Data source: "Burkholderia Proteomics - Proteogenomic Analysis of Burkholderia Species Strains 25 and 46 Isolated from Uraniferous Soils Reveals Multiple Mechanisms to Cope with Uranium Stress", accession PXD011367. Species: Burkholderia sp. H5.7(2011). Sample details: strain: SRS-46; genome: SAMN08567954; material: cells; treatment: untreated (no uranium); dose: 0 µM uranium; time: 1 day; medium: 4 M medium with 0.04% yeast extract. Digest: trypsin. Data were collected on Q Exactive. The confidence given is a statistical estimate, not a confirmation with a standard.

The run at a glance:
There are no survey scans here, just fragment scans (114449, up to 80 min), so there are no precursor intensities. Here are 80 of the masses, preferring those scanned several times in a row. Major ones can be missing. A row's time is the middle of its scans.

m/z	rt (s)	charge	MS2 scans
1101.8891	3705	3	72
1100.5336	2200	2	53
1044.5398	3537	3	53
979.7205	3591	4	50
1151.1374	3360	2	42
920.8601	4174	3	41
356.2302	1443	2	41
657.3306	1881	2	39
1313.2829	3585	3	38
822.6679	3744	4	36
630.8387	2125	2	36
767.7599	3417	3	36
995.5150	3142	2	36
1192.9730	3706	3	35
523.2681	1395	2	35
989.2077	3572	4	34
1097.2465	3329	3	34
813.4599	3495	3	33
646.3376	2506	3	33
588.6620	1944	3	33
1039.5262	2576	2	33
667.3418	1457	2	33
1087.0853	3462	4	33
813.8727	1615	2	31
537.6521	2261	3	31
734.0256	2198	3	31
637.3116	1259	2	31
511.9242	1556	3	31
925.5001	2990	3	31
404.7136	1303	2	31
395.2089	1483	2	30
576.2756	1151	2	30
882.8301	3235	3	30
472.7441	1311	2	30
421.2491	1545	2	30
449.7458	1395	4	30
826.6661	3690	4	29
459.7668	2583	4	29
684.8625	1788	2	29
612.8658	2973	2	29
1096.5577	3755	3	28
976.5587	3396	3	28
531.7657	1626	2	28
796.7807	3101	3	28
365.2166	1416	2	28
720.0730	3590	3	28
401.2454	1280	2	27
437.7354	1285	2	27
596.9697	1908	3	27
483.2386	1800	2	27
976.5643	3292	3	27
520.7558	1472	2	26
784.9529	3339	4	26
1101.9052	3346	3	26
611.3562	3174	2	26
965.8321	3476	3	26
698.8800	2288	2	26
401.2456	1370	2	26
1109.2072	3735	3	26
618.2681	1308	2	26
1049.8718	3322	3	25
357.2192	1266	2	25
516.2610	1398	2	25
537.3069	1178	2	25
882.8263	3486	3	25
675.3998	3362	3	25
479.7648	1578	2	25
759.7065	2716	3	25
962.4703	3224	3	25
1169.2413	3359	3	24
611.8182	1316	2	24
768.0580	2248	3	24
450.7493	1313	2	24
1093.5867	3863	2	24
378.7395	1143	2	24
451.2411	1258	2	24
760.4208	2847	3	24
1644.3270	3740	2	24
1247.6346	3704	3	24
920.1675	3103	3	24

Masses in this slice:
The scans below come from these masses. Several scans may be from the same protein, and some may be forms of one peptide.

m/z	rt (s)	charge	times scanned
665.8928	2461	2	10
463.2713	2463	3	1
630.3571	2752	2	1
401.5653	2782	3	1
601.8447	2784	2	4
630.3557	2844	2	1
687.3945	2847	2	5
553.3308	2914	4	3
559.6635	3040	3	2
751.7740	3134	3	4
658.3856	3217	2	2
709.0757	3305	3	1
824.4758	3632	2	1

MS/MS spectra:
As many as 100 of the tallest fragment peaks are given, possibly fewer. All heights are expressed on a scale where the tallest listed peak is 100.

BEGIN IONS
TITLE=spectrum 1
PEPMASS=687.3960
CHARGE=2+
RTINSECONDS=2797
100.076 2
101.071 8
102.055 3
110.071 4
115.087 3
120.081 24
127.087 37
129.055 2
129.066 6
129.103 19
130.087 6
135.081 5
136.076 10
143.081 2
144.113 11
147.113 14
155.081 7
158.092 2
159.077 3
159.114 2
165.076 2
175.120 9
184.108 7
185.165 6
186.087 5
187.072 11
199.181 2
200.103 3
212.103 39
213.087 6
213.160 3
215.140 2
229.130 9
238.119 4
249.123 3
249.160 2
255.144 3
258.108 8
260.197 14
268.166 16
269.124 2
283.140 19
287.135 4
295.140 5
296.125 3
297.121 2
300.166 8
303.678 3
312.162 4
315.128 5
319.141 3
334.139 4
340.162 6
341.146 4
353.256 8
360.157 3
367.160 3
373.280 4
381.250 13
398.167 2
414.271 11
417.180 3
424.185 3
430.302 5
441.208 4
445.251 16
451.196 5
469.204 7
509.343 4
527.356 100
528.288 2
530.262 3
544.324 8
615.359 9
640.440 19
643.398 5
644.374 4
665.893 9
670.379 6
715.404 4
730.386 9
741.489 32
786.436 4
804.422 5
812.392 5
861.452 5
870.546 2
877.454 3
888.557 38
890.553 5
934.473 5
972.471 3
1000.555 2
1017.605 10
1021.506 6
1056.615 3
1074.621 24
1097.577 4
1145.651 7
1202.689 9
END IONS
Identified fragments:
527.356 → y5
212.103 → b2-NH3
888.557 → y8
127.087 → int PG-CO
741.489 → y7
120.081 → imm F
1074.621 → y10
129.103 → y1-H2O
283.140 → b3-NH3
640.440 → y6
268.166 → int LPG
260.197 → y2
147.113 → y1
381.250 → int LPGL
187.072 → int GE
144.113 → a1
1017.605 → y9
1202.689 → y12
229.130 → b2
258.108 → int AGE
300.166 → b3
101.071 → int GA-CO
469.204 → b5-NH3
155.081 → int PG
1145.651 → y11
130.087 → y1-NH3
129.066 → int GA
340.162 → b4-NH3
186.087 → int GAG
315.128 → int GAGE
430.302 → y4
334.139 → int GEF
373.280 → y3
102.055 → imm E
159.077 → int GE-CO
1056.615 → y10-H2O
249.123 → int FT
870.546 → y8-H2O
215.140 → int TL
Call: K(carb)GAGEFTLPGLLK
Match confidence: 90%
Source protein: DNA-binding protein (BGV66_02630, A0A118VFC0, Burkholderia ubonensis)

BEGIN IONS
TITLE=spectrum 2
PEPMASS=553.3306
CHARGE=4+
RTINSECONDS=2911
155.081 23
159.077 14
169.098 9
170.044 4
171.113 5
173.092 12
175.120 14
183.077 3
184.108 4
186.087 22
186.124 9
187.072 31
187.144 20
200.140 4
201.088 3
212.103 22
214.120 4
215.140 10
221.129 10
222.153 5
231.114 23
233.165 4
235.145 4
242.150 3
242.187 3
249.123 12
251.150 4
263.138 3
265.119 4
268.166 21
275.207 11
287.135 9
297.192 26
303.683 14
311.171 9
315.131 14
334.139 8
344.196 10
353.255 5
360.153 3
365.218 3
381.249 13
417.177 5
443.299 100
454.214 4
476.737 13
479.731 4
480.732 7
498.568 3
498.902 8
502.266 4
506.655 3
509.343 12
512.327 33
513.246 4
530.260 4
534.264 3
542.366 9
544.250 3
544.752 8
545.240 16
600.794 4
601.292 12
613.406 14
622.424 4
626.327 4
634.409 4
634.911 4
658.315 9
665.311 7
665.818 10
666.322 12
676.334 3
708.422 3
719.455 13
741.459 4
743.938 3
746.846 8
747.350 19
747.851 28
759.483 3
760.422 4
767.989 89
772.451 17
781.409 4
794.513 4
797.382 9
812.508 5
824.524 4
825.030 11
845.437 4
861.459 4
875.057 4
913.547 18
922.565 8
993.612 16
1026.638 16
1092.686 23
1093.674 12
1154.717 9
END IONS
Identified fragments:
443.299 → y4
767.989 → y15 2+
512.327 → y15 3+
297.192 → int PAK
186.087 → b3
268.166 → int LPG
913.547 → y9
1026.638 → y10
545.240 → b6-H2O
613.406 → y6
315.131 → b4
719.455 → y14 2+
381.249 → int LPGL
509.343 → int PGLLK
275.207 → y2
542.366 → y5
1154.717 → y11
287.135 → a4
658.315 → b7-H2O
334.139 → int GEF
222.153 → y4 2+
812.508 → y8
741.459 → y7
875.057 → y17 2+
824.524 → y16 2+
634.911 → y12 2+ 13C
634.409 → y12 2+
676.334 → b7
759.483 → y15-NH3 2+
Call: GAGEFTLPGLLKITAQAVPAKK
Match confidence: 99%
Source protein: DNA-binding protein (BGV66_02630, A0A118VFC0, Burkholderia ubonensis)

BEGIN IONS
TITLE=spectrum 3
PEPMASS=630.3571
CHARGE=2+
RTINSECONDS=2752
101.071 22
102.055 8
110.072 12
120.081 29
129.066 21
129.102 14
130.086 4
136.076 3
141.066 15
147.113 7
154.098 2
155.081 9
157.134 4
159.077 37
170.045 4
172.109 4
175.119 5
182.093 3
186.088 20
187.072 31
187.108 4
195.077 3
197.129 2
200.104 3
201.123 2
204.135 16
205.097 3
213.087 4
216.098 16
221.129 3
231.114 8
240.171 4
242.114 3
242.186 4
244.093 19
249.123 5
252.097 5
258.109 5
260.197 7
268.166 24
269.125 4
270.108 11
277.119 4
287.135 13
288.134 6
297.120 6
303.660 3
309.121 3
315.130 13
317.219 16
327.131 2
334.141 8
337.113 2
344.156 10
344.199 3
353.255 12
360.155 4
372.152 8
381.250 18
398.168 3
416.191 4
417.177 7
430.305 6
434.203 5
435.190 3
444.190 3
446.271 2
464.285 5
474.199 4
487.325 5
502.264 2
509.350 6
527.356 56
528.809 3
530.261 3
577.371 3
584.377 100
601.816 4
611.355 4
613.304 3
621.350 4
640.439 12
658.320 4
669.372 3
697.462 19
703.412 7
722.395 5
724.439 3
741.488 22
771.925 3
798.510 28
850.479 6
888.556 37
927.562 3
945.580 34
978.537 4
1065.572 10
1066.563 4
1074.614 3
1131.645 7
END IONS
Identified fragments: none made
Call: no reliable match

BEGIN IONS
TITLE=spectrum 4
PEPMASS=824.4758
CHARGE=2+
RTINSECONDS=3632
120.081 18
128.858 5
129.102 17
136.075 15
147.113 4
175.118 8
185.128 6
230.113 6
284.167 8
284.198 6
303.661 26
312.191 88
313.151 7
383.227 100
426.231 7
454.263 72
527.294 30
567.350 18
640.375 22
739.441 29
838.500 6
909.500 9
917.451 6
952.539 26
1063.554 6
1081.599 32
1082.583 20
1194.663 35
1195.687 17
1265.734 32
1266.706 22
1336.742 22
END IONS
Identified fragments:
383.227 → b4
312.191 → b3
454.263 → b5
1194.663 → y11
1081.599 → y10
527.294 → y5
739.441 → y7
952.539 → y9
640.375 → y6
1336.742 → y13
567.350 → b6
129.102 → y1-H2O
909.500 → b9
284.167 → y2
838.500 → y8
284.198 → a3
185.128 → int LA
147.113 → y1
Call: (fo)-AVLAALENVVLGSVHK
Match confidence: 90%
Source protein: DNA-binding protein (BGV66_02630, A0A118VFC0, Burkholderia ubonensis)

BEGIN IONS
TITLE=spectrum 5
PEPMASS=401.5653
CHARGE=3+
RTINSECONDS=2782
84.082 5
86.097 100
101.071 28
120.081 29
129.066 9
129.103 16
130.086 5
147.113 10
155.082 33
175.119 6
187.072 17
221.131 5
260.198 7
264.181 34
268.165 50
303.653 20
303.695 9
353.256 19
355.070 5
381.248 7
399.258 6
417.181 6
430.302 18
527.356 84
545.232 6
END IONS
Relative to scan 1, the neutral mass is about 171.10 Da lighter. Shared peaks include scan 1's y1, y2, y4 and y5. Moved by the same mass: scan 1's b3 to 129.066 (b2 here).
Identified fragments:
86.097 → imm L/I
527.356 → y5
268.165 → int LPG
264.181 → y5 2+
155.082 → int PG
120.081 → imm F
101.071 → a2
430.302 → y4
187.072 → int GE
129.103 → y1-H2O
147.113 → y1
129.066 → b2
381.248 → int LPGL
260.198 → y2
545.232 → b6-H2O
130.086 → y1-NH3
84.082 → imm K-NH3
Call: GAGEFTLPGLLK
Match confidence: 90%
Source protein: DNA-binding protein (BGV66_02630, A0A118VFC0, Burkholderia ubonensis)

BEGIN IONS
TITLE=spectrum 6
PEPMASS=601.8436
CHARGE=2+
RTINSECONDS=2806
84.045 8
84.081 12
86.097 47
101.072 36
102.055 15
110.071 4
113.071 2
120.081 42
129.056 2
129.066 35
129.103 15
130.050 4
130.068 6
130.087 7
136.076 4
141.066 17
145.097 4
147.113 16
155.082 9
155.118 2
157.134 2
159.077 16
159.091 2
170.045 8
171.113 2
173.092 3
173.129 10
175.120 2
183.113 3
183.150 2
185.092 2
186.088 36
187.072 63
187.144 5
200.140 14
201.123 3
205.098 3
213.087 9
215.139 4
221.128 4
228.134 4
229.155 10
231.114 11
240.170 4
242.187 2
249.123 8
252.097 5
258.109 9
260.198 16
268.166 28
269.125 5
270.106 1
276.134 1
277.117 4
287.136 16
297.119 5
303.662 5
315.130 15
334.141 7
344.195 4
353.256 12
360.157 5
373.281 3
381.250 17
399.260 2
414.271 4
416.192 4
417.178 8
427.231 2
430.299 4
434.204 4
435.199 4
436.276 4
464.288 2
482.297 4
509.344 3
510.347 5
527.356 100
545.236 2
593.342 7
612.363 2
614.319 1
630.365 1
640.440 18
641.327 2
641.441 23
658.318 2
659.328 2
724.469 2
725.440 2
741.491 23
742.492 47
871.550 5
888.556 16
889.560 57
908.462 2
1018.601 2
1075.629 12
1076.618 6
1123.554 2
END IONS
Same neutral mass as scan 5, in a different charge state and at about the same time. Recurring here: that scan's b2, y1, y2, y4 and y5.
Identified fragments:
527.356 → y5
187.072 → int GE
86.097 → imm L/I
120.081 → imm F
101.072 → a2
186.088 → b3
129.066 → b2
268.166 → int LPG
741.491 → y7
640.440 → y6
381.250 → int LPGL
159.077 → int GE-CO
888.556 → y8
287.136 → a4
147.113 → y1
260.198 → y2
102.055 → imm E
315.130 → b4
129.103 → y1-H2O
84.081 → imm K-NH3
231.114 → int FT-H2O
155.082 → int PG
258.109 → int AGE
249.123 → int FT
84.045 → imm E-H2O
130.087 → y1-NH3
334.141 → int GEF
130.068 → b2 13C
187.144 → int TL-CO
297.119 → b4-H2O
277.117 → int EF
430.299 → y4
221.128 → int FT-CO
215.139 → int TL
373.281 → y3
242.187 → y2-H2O
658.318 → b7-H2O
545.236 → b6-H2O
171.113 → int GL
Call: GAGEFTLPGLLK
Match confidence: 99%
Source protein: DNA-binding protein (BGV66_02630, A0A118VFC0, Burkholderia ubonensis)

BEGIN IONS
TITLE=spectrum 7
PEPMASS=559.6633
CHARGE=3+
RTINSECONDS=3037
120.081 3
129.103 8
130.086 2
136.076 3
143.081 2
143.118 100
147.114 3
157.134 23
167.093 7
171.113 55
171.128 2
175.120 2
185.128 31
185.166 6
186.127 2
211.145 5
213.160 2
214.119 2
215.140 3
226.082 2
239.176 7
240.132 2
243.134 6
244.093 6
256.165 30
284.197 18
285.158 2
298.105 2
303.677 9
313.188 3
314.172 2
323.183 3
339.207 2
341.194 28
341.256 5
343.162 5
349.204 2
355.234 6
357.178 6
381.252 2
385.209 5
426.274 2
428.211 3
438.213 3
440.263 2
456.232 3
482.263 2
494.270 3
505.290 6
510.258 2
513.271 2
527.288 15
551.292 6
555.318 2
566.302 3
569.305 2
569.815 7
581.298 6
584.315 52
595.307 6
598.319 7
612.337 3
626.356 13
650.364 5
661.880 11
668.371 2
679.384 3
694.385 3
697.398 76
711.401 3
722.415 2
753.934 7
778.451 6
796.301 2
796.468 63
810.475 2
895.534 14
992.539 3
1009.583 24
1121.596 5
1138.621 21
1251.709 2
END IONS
Identified fragments:
143.118 → a2
697.398 → y6
796.468 → y7
171.113 → b2
584.315 → y5
185.128 → int LA
256.165 → int LAA
341.194 → y2
1009.583 → y9
157.134 → int LA-CO
1138.621 → y10
284.197 → b3
527.288 → y4
895.534 → y8
626.356 → y11 2+
661.880 → y12 2+
129.103 → y1-H2O
753.934 → y14 2+
569.815 → y10 2+
243.134 → int LE
505.290 → y9 2+
355.234 → b4
244.093 → int EN
357.178 → int LEN
185.166 → int VL-CO
778.451 → y7-H2O
343.162 → int ENV
385.209 → int AALE
1121.596 → y10-NH3
323.183 → y2-H2O
147.114 → y1
566.302 → y5-H2O
313.188 → int NVV
438.213 → int GSVH(cam)
679.384 → y6-H2O
428.211 → int ALEN
215.140 → int LE-CO
214.119 → int NV
1251.709 → y11
440.263 → y3
314.172 → int ALE
143.081 → int AA
349.204 → y6 2+
213.160 → int VL
426.274 → b5
226.082 → int EN-H2O
130.086 → y1-NH3
Call: AVLAALENVVLGSVH(cam)K
Match confidence: 90%
Source protein: DNA-binding protein (BGV66_02630, A0A118VFC0, Burkholderia ubonensis)

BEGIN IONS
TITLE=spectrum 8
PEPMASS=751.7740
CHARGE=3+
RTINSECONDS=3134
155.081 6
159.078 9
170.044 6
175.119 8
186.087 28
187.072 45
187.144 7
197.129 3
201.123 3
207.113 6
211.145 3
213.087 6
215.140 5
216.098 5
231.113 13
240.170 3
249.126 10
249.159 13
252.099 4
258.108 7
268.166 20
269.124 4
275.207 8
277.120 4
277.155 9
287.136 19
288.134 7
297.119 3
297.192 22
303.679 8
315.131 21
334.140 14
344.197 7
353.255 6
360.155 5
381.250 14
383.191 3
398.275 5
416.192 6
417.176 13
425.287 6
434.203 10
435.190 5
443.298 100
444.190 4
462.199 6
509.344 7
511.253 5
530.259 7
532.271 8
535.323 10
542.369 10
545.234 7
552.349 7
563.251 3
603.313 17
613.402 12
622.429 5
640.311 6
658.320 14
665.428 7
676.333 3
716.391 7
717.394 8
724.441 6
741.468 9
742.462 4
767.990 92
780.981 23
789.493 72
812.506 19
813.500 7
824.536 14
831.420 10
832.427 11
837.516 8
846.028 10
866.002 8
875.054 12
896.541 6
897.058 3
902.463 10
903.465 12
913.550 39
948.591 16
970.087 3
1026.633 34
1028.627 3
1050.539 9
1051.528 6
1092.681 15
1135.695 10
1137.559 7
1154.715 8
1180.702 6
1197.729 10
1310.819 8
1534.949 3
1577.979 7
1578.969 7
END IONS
Against scan 2, the neutral mass is about 43.01 Da heavier. Shared peaks include scan 2's y2, y4, y5, y6, y7, y8, y9 and y10. Shifted by that mass, divided by the ion's charge: that scan's y11 to 1197.729, y15 2+ to 789.493, y16 2+ to 846.028.
Identified fragments:
443.298 → y4
789.493 → y15 2+
187.072 → int GE
913.550 → y9
1026.633 → y10
186.087 → b3
780.981 → y15-NH3 2+
297.192 → int PAK
315.131 → b4
268.166 → int LPG
812.506 → y8
287.136 → a4
381.250 → int LPGL
658.320 → b7-H2O
334.140 → int GEF
231.113 → int FT-H2O
613.402 → y6
542.369 → y5
846.028 → y16 2+
249.126 → int FT
1197.729 → y11
434.203 → a5
159.078 → int GE-CO
741.468 → y7
275.207 → y2
1310.819 → y12
837.516 → y16-NH3 2+
545.234 → b6-H2O
187.144 → int TL-CO
1578.969 → y15 13C
258.108 → int AGE
552.349 → int PGLLK(carb)
1577.979 → y15
425.287 → y4-H2O
724.441 → y7-NH3
1180.702 → y11-NH3
155.081 → int PG
462.199 → b5
435.190 → int GEFT
398.275 → int LLK(carb)
215.140 → int TL
444.190 → b5-H2O
277.120 → int EF
970.087 → y18 2+
676.333 → b7
297.119 → b4-H2O
211.145 → int LP
563.251 → b6
197.129 → int VP
Call: GAGEFTLPGLLK(carb)ITAQAVPAKK
Match confidence: 90%
Source protein: DNA-binding protein (BGV66_02630, A0A118VFC0, Burkholderia ubonensis)

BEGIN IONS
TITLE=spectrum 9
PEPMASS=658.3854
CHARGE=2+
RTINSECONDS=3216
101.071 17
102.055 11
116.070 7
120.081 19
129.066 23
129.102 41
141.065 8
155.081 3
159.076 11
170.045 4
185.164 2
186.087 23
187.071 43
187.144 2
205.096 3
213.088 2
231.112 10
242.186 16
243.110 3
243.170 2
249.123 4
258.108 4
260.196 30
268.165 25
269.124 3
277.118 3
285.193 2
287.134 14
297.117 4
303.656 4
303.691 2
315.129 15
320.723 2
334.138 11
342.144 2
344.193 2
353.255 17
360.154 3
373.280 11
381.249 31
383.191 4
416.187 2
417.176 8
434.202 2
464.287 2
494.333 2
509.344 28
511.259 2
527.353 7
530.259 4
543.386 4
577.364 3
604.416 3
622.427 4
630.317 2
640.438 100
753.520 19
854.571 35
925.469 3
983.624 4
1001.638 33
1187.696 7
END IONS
Against scan 5, the neutral mass is about 113.08 Da heavier. Recurring here: that scan's b2. Moved by the same mass, divided by the ion's charge: scan 5's y1 to 260.196 (y2 here), y2 to 373.280 (y3 here), y4 to 543.386 (y5 here), y5 to 640.438 (y6 here), y5 2+ to 320.723 (y6 2+ here).
Identified fragments:
640.438 → y6
187.071 → int GE
854.571 → y8
1001.638 → y9
381.249 → int LPGL
260.196 → y2
509.344 → int PGLLK
268.165 → int LPG
186.087 → b3
129.066 → b2
120.081 → imm F
753.520 → y7
101.071 → a2
242.186 → y2-H2O
315.129 → b4
287.134 → a4
159.076 → int GE-CO
334.138 → int GEF
102.055 → imm E
373.280 → y3
231.112 → int FT-H2O
1187.696 → y11
543.386 → y5
297.117 → b4-H2O
983.624 → y9-H2O
249.123 → int FT
258.108 → int AGE
277.118 → int EF
155.081 → int PG
925.469 → b10-H2O
320.723 → y6 2+
243.170 → y2-NH3
Call: GAGEFTLPGLLKI
Match confidence: 99%
Source protein: DNA-binding protein (BGV66_02630, A0A118VFC0, Burkholderia ubonensis)

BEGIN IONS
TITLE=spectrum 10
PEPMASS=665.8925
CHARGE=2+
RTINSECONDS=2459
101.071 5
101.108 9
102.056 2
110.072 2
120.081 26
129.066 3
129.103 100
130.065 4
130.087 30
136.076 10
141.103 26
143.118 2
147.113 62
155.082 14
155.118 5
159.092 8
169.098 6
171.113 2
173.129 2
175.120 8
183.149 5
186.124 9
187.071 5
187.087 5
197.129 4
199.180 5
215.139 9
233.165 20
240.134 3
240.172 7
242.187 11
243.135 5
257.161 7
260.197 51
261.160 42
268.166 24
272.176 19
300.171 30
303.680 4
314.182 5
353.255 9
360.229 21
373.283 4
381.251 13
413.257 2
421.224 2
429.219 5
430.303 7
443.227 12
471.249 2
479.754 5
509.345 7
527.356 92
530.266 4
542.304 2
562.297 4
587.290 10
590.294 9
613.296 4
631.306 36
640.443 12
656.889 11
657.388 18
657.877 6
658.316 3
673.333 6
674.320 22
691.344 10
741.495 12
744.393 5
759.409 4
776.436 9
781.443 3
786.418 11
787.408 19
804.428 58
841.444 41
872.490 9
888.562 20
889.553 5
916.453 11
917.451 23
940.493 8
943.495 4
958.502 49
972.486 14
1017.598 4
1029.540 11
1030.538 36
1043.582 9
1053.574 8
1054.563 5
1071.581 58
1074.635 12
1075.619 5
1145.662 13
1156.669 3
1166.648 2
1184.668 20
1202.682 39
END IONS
Compared with scan 1, the neutral mass is about 43.01 Da lighter. Recurring here: scan 1's y4, y5, y6, y7, y8, y9, y11 and y12. Moved by the same mass: that scan's b2 to 186.124, b3 to 257.161.
Identified fragments:
129.103 → y1-H2O
527.356 → y5
147.113 → y1
1071.581 → b11
804.428 → b8
260.197 → y2
958.502 → b10
1202.682 → y12
130.087 → y1-NH3
120.081 → imm F
268.166 → int LPG
674.320 → b7-NH3
888.562 → y8
1184.668 → b12
787.408 → b8-NH3
155.082 → int PG
381.251 → int LPGL
1145.662 → y11
640.443 → y6
741.495 → y7
443.227 → b5
656.889 → precursor-H2O 2+
786.418 → b8-H2O
242.187 → y2-H2O
691.344 → b7
776.436 → a8
590.294 → b6
101.108 → a1
186.124 → b2
215.139 → int TL
1053.574 → b11-H2O
940.493 → b10-H2O
257.161 → b3
430.303 → y4
169.098 → b2-NH3
673.333 → b7-H2O
479.754 → b10 2+
187.071 → int GE
1054.563 → b11-NH3
101.071 → int GA-CO
314.182 → b4
562.297 → a6
197.129 → int TL-H2O
1017.598 → y9
373.283 → y3
240.134 → b3-NH3
129.066 → int GA
1156.669 → a12
1166.648 → b12-H2O
143.118 → int GL-CO
102.056 → imm E
171.113 → int GL
Call: KGAGEFTLPGLLK
Match confidence: 99%
Source protein: DNA-binding protein (BGV66_02630, A0A118VFC0, Burkholderia ubonensis)
Looks chimeric with: IWLELSGGPNSR (2+), giving y1 175.120, b2 300.171, b3 413.257, y5 530.266, y6 587.290, y9 916.453, y10 1029.540

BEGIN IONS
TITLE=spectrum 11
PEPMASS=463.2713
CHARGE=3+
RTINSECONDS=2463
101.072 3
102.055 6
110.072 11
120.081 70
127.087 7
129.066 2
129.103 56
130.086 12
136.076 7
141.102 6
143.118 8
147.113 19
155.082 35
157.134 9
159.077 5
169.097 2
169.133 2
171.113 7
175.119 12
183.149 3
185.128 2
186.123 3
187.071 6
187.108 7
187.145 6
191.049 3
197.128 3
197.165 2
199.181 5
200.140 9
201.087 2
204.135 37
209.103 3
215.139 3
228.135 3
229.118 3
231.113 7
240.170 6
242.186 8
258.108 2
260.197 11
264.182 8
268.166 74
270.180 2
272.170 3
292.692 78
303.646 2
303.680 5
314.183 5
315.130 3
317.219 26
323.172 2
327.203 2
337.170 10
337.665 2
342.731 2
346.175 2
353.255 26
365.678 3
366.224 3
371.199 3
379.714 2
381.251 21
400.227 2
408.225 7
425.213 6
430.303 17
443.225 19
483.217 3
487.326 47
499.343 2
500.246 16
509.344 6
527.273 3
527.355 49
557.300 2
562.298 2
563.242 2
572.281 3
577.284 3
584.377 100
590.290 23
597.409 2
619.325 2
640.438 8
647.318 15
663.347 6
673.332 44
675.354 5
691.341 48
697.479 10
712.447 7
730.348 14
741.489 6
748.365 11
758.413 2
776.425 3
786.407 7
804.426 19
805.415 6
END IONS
Identified fragments:
584.377 → y5
292.692 → y5 2+
268.166 → int LPG
120.081 → b3-H2O 2+
691.341 → b7
487.326 → y4
673.332 → b7-H2O
204.135 → y1
155.082 → int PG
317.219 → y2
590.290 → b6
381.251 → int LPGL
443.225 → b5
804.426 → b8
430.303 → y3
337.170 → b7-H2O 2+
143.118 → int GL-CO
127.087 → int PG-CO
171.113 → int GL
187.108 → y1-NH3
187.145 → int TL-CO
663.347 → a7
102.055 → imm E
187.071 → int GE
425.213 → b5-H2O
159.077 → int GE-CO
314.183 → b4
315.130 → int GAGE
215.139 → int TL
197.128 → int TL-H2O
572.281 → b6-H2O
101.072 → int GA-CO
186.123 → b2
346.175 → b7 2+
562.298 → a6
169.097 → b2-NH3
129.066 → int GA
337.665 → b7-NH3 2+
258.108 → int AGE
Call: KGAGEFTLPGLLK(cam)
Match confidence: 35%
Runners-up: KGAGE(cam)FTLPGLLK 10%
Source protein: DNA-binding protein (BGV66_02630, A0A118VFC0, Burkholderia ubonensis), if the peptide is right

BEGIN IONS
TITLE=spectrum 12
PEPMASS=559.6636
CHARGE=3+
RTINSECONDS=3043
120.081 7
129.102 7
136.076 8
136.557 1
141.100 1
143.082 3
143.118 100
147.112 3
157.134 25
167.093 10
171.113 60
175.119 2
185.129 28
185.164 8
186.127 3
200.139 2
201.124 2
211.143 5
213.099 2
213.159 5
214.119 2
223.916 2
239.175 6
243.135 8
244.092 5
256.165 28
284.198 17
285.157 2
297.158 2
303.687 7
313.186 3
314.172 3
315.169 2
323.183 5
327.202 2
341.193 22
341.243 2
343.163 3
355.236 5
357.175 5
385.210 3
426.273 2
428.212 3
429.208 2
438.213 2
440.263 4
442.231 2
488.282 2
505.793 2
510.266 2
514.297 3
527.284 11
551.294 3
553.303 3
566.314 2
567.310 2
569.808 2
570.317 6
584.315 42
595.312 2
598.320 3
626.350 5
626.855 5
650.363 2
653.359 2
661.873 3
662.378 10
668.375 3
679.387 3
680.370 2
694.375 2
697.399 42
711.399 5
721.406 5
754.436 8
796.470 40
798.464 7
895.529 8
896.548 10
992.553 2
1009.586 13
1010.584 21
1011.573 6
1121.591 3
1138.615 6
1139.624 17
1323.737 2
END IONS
The same precursor as scan 7 and at about the same time. Shared peaks include scan 7's y6, y7, y8, y9, y10, y10 2+, y11 2+ and y12 2+.
Identified fragments:
143.118 → a2
171.113 → b2
697.399 → y6
584.315 → y5
796.470 → y7
256.165 → int LAA
185.129 → int LA
157.134 → int LA-CO
341.193 → y2
284.198 → b3
1009.586 → y9
527.284 → y4
185.164 → int VL-CO
243.135 → int LE
895.529 → y8
129.102 → y1-H2O
1138.615 → y10
213.159 → int VL
323.183 → y2-H2O
244.092 → int EN
357.175 → int LEN
355.236 → b4
626.855 → y11 2+ 13C
626.350 → y11 2+
440.263 → y3
313.186 → int NVV
147.112 → y1
314.172 → int ALE
1121.591 → y10-NH3
385.210 → int AALE
679.387 → y6-H2O
143.082 → int AA
428.212 → int ALEN
661.873 → y12 2+
343.163 → int ENV
680.370 → y6-NH3
426.273 → b5
653.359 → y12-NH3 2+
566.314 → y5-H2O
214.119 → int NV
442.231 → int ENVV
569.808 → y10 2+
510.266 → y4-NH3
992.553 → y9-NH3
Call: AVLAALENVVLGSVH(cam)K
Match confidence: 90%
Source protein: DNA-binding protein (BGV66_02630, A0A118VFC0, Burkholderia ubonensis)

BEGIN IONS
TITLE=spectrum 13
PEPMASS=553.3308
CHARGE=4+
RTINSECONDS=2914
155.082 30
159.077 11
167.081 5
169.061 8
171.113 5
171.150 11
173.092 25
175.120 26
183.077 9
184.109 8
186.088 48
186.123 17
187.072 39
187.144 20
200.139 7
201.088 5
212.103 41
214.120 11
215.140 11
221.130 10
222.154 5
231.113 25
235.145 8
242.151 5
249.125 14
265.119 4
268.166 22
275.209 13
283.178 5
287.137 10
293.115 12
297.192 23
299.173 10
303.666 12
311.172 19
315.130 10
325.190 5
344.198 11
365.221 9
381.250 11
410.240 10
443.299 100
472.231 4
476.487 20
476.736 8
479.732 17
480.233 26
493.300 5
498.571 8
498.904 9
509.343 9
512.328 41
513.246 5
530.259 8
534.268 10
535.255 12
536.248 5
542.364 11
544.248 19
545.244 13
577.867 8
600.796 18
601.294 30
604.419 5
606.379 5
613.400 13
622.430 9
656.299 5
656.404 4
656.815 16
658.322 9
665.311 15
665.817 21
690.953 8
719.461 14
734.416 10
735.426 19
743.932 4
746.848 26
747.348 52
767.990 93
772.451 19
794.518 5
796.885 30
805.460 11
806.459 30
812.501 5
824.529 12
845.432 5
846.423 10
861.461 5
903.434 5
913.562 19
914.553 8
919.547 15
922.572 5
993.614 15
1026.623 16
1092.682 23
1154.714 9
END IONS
The same precursor as scan 2 and at about the same time. Shared peaks include that scan's y8, y9, y10, y11, y14 2+, y15 2+, y15 3+ and y16 2+.
Identified fragments:
443.299 → y4
767.990 → y15 2+
186.088 → b3
512.328 → y15 3+
297.192 → int PAK
268.166 → int LPG
735.426 → b15 2+
913.562 → y9
1026.623 → y10
719.461 → y14 2+
545.244 → b6-H2O
613.400 → y6
275.209 → y2
824.529 → y16 2+
381.250 → int LPGL
542.364 → y5
299.173 → int QAV
315.130 → b4
287.137 → a4
509.343 → int PGLLK
1154.714 → y11
658.322 → b7-H2O
622.430 → int PGLLKI
577.867 → y11 2+
690.953 → y13 2+
812.501 → y8
222.154 → y4 2+
Call: GAGEFTLPGLLKITAQAVPAKK
Match confidence: 99%
Source protein: DNA-binding protein (BGV66_02630, A0A118VFC0, Burkholderia ubonensis)

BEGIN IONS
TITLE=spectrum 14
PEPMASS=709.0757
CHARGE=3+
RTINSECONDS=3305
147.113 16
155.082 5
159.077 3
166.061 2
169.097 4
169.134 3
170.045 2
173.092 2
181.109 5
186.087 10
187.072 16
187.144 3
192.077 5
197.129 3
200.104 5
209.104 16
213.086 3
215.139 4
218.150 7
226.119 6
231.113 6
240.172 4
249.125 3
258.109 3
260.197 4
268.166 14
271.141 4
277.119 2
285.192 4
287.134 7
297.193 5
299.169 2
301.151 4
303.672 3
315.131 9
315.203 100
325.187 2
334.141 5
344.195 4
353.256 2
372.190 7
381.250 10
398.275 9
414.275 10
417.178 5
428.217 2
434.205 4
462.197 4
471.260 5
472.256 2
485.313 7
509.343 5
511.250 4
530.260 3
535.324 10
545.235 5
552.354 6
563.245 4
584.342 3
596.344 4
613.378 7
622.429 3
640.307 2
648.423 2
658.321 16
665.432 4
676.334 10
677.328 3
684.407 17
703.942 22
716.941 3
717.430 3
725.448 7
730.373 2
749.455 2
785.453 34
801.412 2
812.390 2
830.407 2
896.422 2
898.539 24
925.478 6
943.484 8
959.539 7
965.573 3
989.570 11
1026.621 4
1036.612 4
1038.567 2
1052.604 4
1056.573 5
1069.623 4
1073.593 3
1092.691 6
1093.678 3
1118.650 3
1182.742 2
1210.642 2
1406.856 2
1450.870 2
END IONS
Against scan 8, the neutral mass is about 128.09 Da lighter. The peaks in common include that scan's b3, b4, b5, b6 and b7. Moved by the same mass: scan 8's y2 to 147.113 (y1 here), y4 to 315.203 (y3 here), y5 to 414.275 (y4 here), y6 to 485.313 (y5 here), y8 to 684.407 (y7 here).
Identified fragments:
315.203 → y3
785.453 → y8
898.539 → y9
684.407 → y7
658.321 → b7-H2O
147.113 → y1
187.072 → int GE
268.166 → int LPG
414.275 → y4
535.324 → y10 2+
676.334 → b7
381.250 → int LPGL
186.087 → b3
398.275 → int LLK(carb)
315.131 → b4
943.484 → b10
485.313 → y5
218.150 → y2
725.448 → y14 2+
372.190 → int TAQA
287.134 → a4
552.354 → int PGLLK(carb)
231.113 → int FT-H2O
925.478 → b10-H2O
200.104 → int AQ
1056.573 → b11
334.141 → int GEF
155.082 → int PG
545.235 → b6-H2O
297.193 → y3-H2O
285.192 → int LK(carb)
169.097 → int PA
301.151 → int TAQ
434.205 → a5
665.432 → int PGLLK(carb)I
271.141 → int AQA
563.245 → b6
462.197 → b5
596.344 → y6-NH3
215.139 → int TL
1052.604 → y10-NH3
197.129 → int VP
258.109 → int AGE
169.134 → int VP-CO
249.125 → int FT
187.144 → int TL-CO
159.077 → int GE-CO
716.941 → y14-NH3 2+
830.407 → b9
173.092 → int TA
812.390 → b9-H2O
277.119 → int EF
1038.567 → b11-H2O
1210.642 → b12-NH3
Call: GAGEFTLPGLLK(carb)ITAQAVPAK
Match confidence: 90%
Source protein: DNA-binding protein (BGV66_02630, A0A118VFC0, Burkholderia ubonensis)

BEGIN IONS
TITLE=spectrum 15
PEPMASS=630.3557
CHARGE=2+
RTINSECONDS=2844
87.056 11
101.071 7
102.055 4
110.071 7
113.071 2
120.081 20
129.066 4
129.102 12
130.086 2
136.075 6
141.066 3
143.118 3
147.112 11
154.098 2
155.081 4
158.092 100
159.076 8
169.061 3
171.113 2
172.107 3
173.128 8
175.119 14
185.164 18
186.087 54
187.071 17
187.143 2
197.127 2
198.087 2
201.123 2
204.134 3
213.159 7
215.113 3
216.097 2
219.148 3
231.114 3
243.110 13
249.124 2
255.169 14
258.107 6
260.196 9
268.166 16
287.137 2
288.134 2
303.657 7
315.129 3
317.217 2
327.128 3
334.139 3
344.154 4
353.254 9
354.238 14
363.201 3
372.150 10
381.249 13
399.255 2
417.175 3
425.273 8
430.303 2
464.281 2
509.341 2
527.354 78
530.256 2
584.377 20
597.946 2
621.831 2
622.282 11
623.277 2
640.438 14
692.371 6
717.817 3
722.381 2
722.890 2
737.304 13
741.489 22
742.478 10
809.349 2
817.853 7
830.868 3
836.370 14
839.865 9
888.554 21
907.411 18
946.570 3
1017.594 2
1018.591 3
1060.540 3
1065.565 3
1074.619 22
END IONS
Against scan 5, the neutral mass is about 57.02 Da heavier. Shared peaks include scan 5's y1, y2, y4 and y5. Shifted by that mass: scan 5's b2 to 186.087.
Identified fragments:
158.092 → a2
527.354 → y5
186.087 → b2
741.489 → y7
1074.619 → y10
888.554 → y8
120.081 → imm F
187.071 → int GE
268.166 → int LPG
640.438 → y6
243.110 → b3
381.249 → int LPGL
129.102 → y1-H2O
87.056 → a1
147.112 → y1
372.150 → b4
260.196 → y2
159.076 → int GE-CO
101.071 → int AG-CO
258.107 → int AGE
102.055 → imm E
155.081 → int PG
129.066 → int AG
344.154 → a4
334.139 → int GEF
169.061 → int GE-H2O
143.118 → int GL-CO
215.113 → a3
231.114 → int FT-H2O
430.303 → y4
130.086 → y1-NH3
171.113 → int GL
1017.594 → y9
249.124 → int FT
Call: (cam)-GAGEFTLPGLLK
Match confidence: 70%
Source protein: DNA-binding protein (BGV66_02630, A0A118VFC0, Burkholderia ubonensis), if the peptide is right

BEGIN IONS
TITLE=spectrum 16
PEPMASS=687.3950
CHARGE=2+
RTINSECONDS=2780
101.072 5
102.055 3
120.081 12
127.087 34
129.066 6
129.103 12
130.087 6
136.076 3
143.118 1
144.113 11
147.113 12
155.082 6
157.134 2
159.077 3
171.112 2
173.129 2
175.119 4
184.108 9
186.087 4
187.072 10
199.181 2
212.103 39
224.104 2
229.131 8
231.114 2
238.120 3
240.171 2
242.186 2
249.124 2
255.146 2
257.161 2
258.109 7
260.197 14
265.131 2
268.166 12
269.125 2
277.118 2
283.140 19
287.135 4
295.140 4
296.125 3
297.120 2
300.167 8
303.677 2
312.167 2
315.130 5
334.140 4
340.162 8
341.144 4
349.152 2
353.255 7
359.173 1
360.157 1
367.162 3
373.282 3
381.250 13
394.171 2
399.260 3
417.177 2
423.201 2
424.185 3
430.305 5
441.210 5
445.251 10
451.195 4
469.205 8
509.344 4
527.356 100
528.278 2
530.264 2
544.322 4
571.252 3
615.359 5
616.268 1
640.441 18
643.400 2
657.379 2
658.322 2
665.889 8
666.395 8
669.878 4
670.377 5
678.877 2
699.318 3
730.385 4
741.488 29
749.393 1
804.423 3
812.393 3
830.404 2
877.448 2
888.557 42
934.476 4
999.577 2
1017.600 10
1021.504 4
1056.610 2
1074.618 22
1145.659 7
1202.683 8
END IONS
The same precursor as scan 1 and at about the same time. Recurring here: scan 1's y5, y6, y7, y8, y9, y10, y11 and y12.
Identified fragments:
527.356 → y5
888.557 → y8
212.103 → b2-NH3
127.087 → int PG-CO
741.488 → y7
1074.618 → y10
283.140 → b3-NH3
640.441 → y6
260.197 → y2
381.250 → int LPGL
120.081 → imm F
268.166 → int LPG
147.113 → y1
129.103 → y1-H2O
144.113 → a1
187.072 → int GE
1017.600 → y9
229.131 → b2
340.162 → b4-NH3
469.205 → b5-NH3
300.167 → b3
1202.683 → y12
258.109 → int AGE
1145.659 → y11
129.066 → int GA
155.082 → int PG
130.087 → y1-NH3
430.305 → y4
101.072 → int GA-CO
315.130 → int GAGE
186.087 → int GAG
334.140 → int GEF
102.055 → imm E
373.282 → y3
159.077 → int GE-CO
1056.610 → y10-H2O
249.124 → int FT
830.404 → b8-NH3
231.114 → int FT-H2O
242.186 → y2-H2O
678.877 → precursor-NH3 2+
277.118 → int EF
171.112 → int GL
143.118 → int GL-CO
616.268 → b6-NH3
Call: K(carb)GAGEFTLPGLLK
Match confidence: 90%
Source protein: DNA-binding protein (BGV66_02630, A0A118VFC0, Burkholderia ubonensis)

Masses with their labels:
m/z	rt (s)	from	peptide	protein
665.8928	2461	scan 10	KGAGEFTLPGLLK	DNA-binding protein (A0A118VFC0)
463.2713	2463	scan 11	KGAGEFTLPGLLK(cam) (only a guess)	DNA-binding protein (A0A118VFC0), if the peptide is right
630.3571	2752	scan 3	unknown	-
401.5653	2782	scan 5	GAGEFTLPGLLK	DNA-binding protein (A0A118VFC0)
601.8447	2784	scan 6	GAGEFTLPGLLK	DNA-binding protein (A0A118VFC0)
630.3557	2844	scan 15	(cam)-GAGEFTLPGLLK (uncertain)	DNA-binding protein (A0A118VFC0), if the peptide is right
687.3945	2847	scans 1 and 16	K(carb)GAGEFTLPGLLK	DNA-binding protein (A0A118VFC0)
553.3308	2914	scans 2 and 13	GAGEFTLPGLLKITAQAVPAKK	DNA-binding protein (A0A118VFC0)
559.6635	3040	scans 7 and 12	AVLAALENVVLGSVH(cam)K	DNA-binding protein (A0A118VFC0)
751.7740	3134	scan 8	GAGEFTLPGLLK(carb)ITAQAVPAKK	DNA-binding protein (A0A118VFC0)
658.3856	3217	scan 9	GAGEFTLPGLLKI	DNA-binding protein (A0A118VFC0)
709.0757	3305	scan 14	GAGEFTLPGLLK(carb)ITAQAVPAK	DNA-binding protein (A0A118VFC0)
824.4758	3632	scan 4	(fo)-AVLAALENVVLGSVHK	DNA-binding protein (A0A118VFC0)

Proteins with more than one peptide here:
- Scans 1, 2, 4, 5, 6, 7, 8, 9, 10, 12, 13, 14 and 16: 6 peptides of DNA-binding protein (BGV66_02630, A0A118VFC0, Burkholderia ubonensis). These scans cover residues 72-110 of its 147 residues. Scans 11 and 15 may belong here too.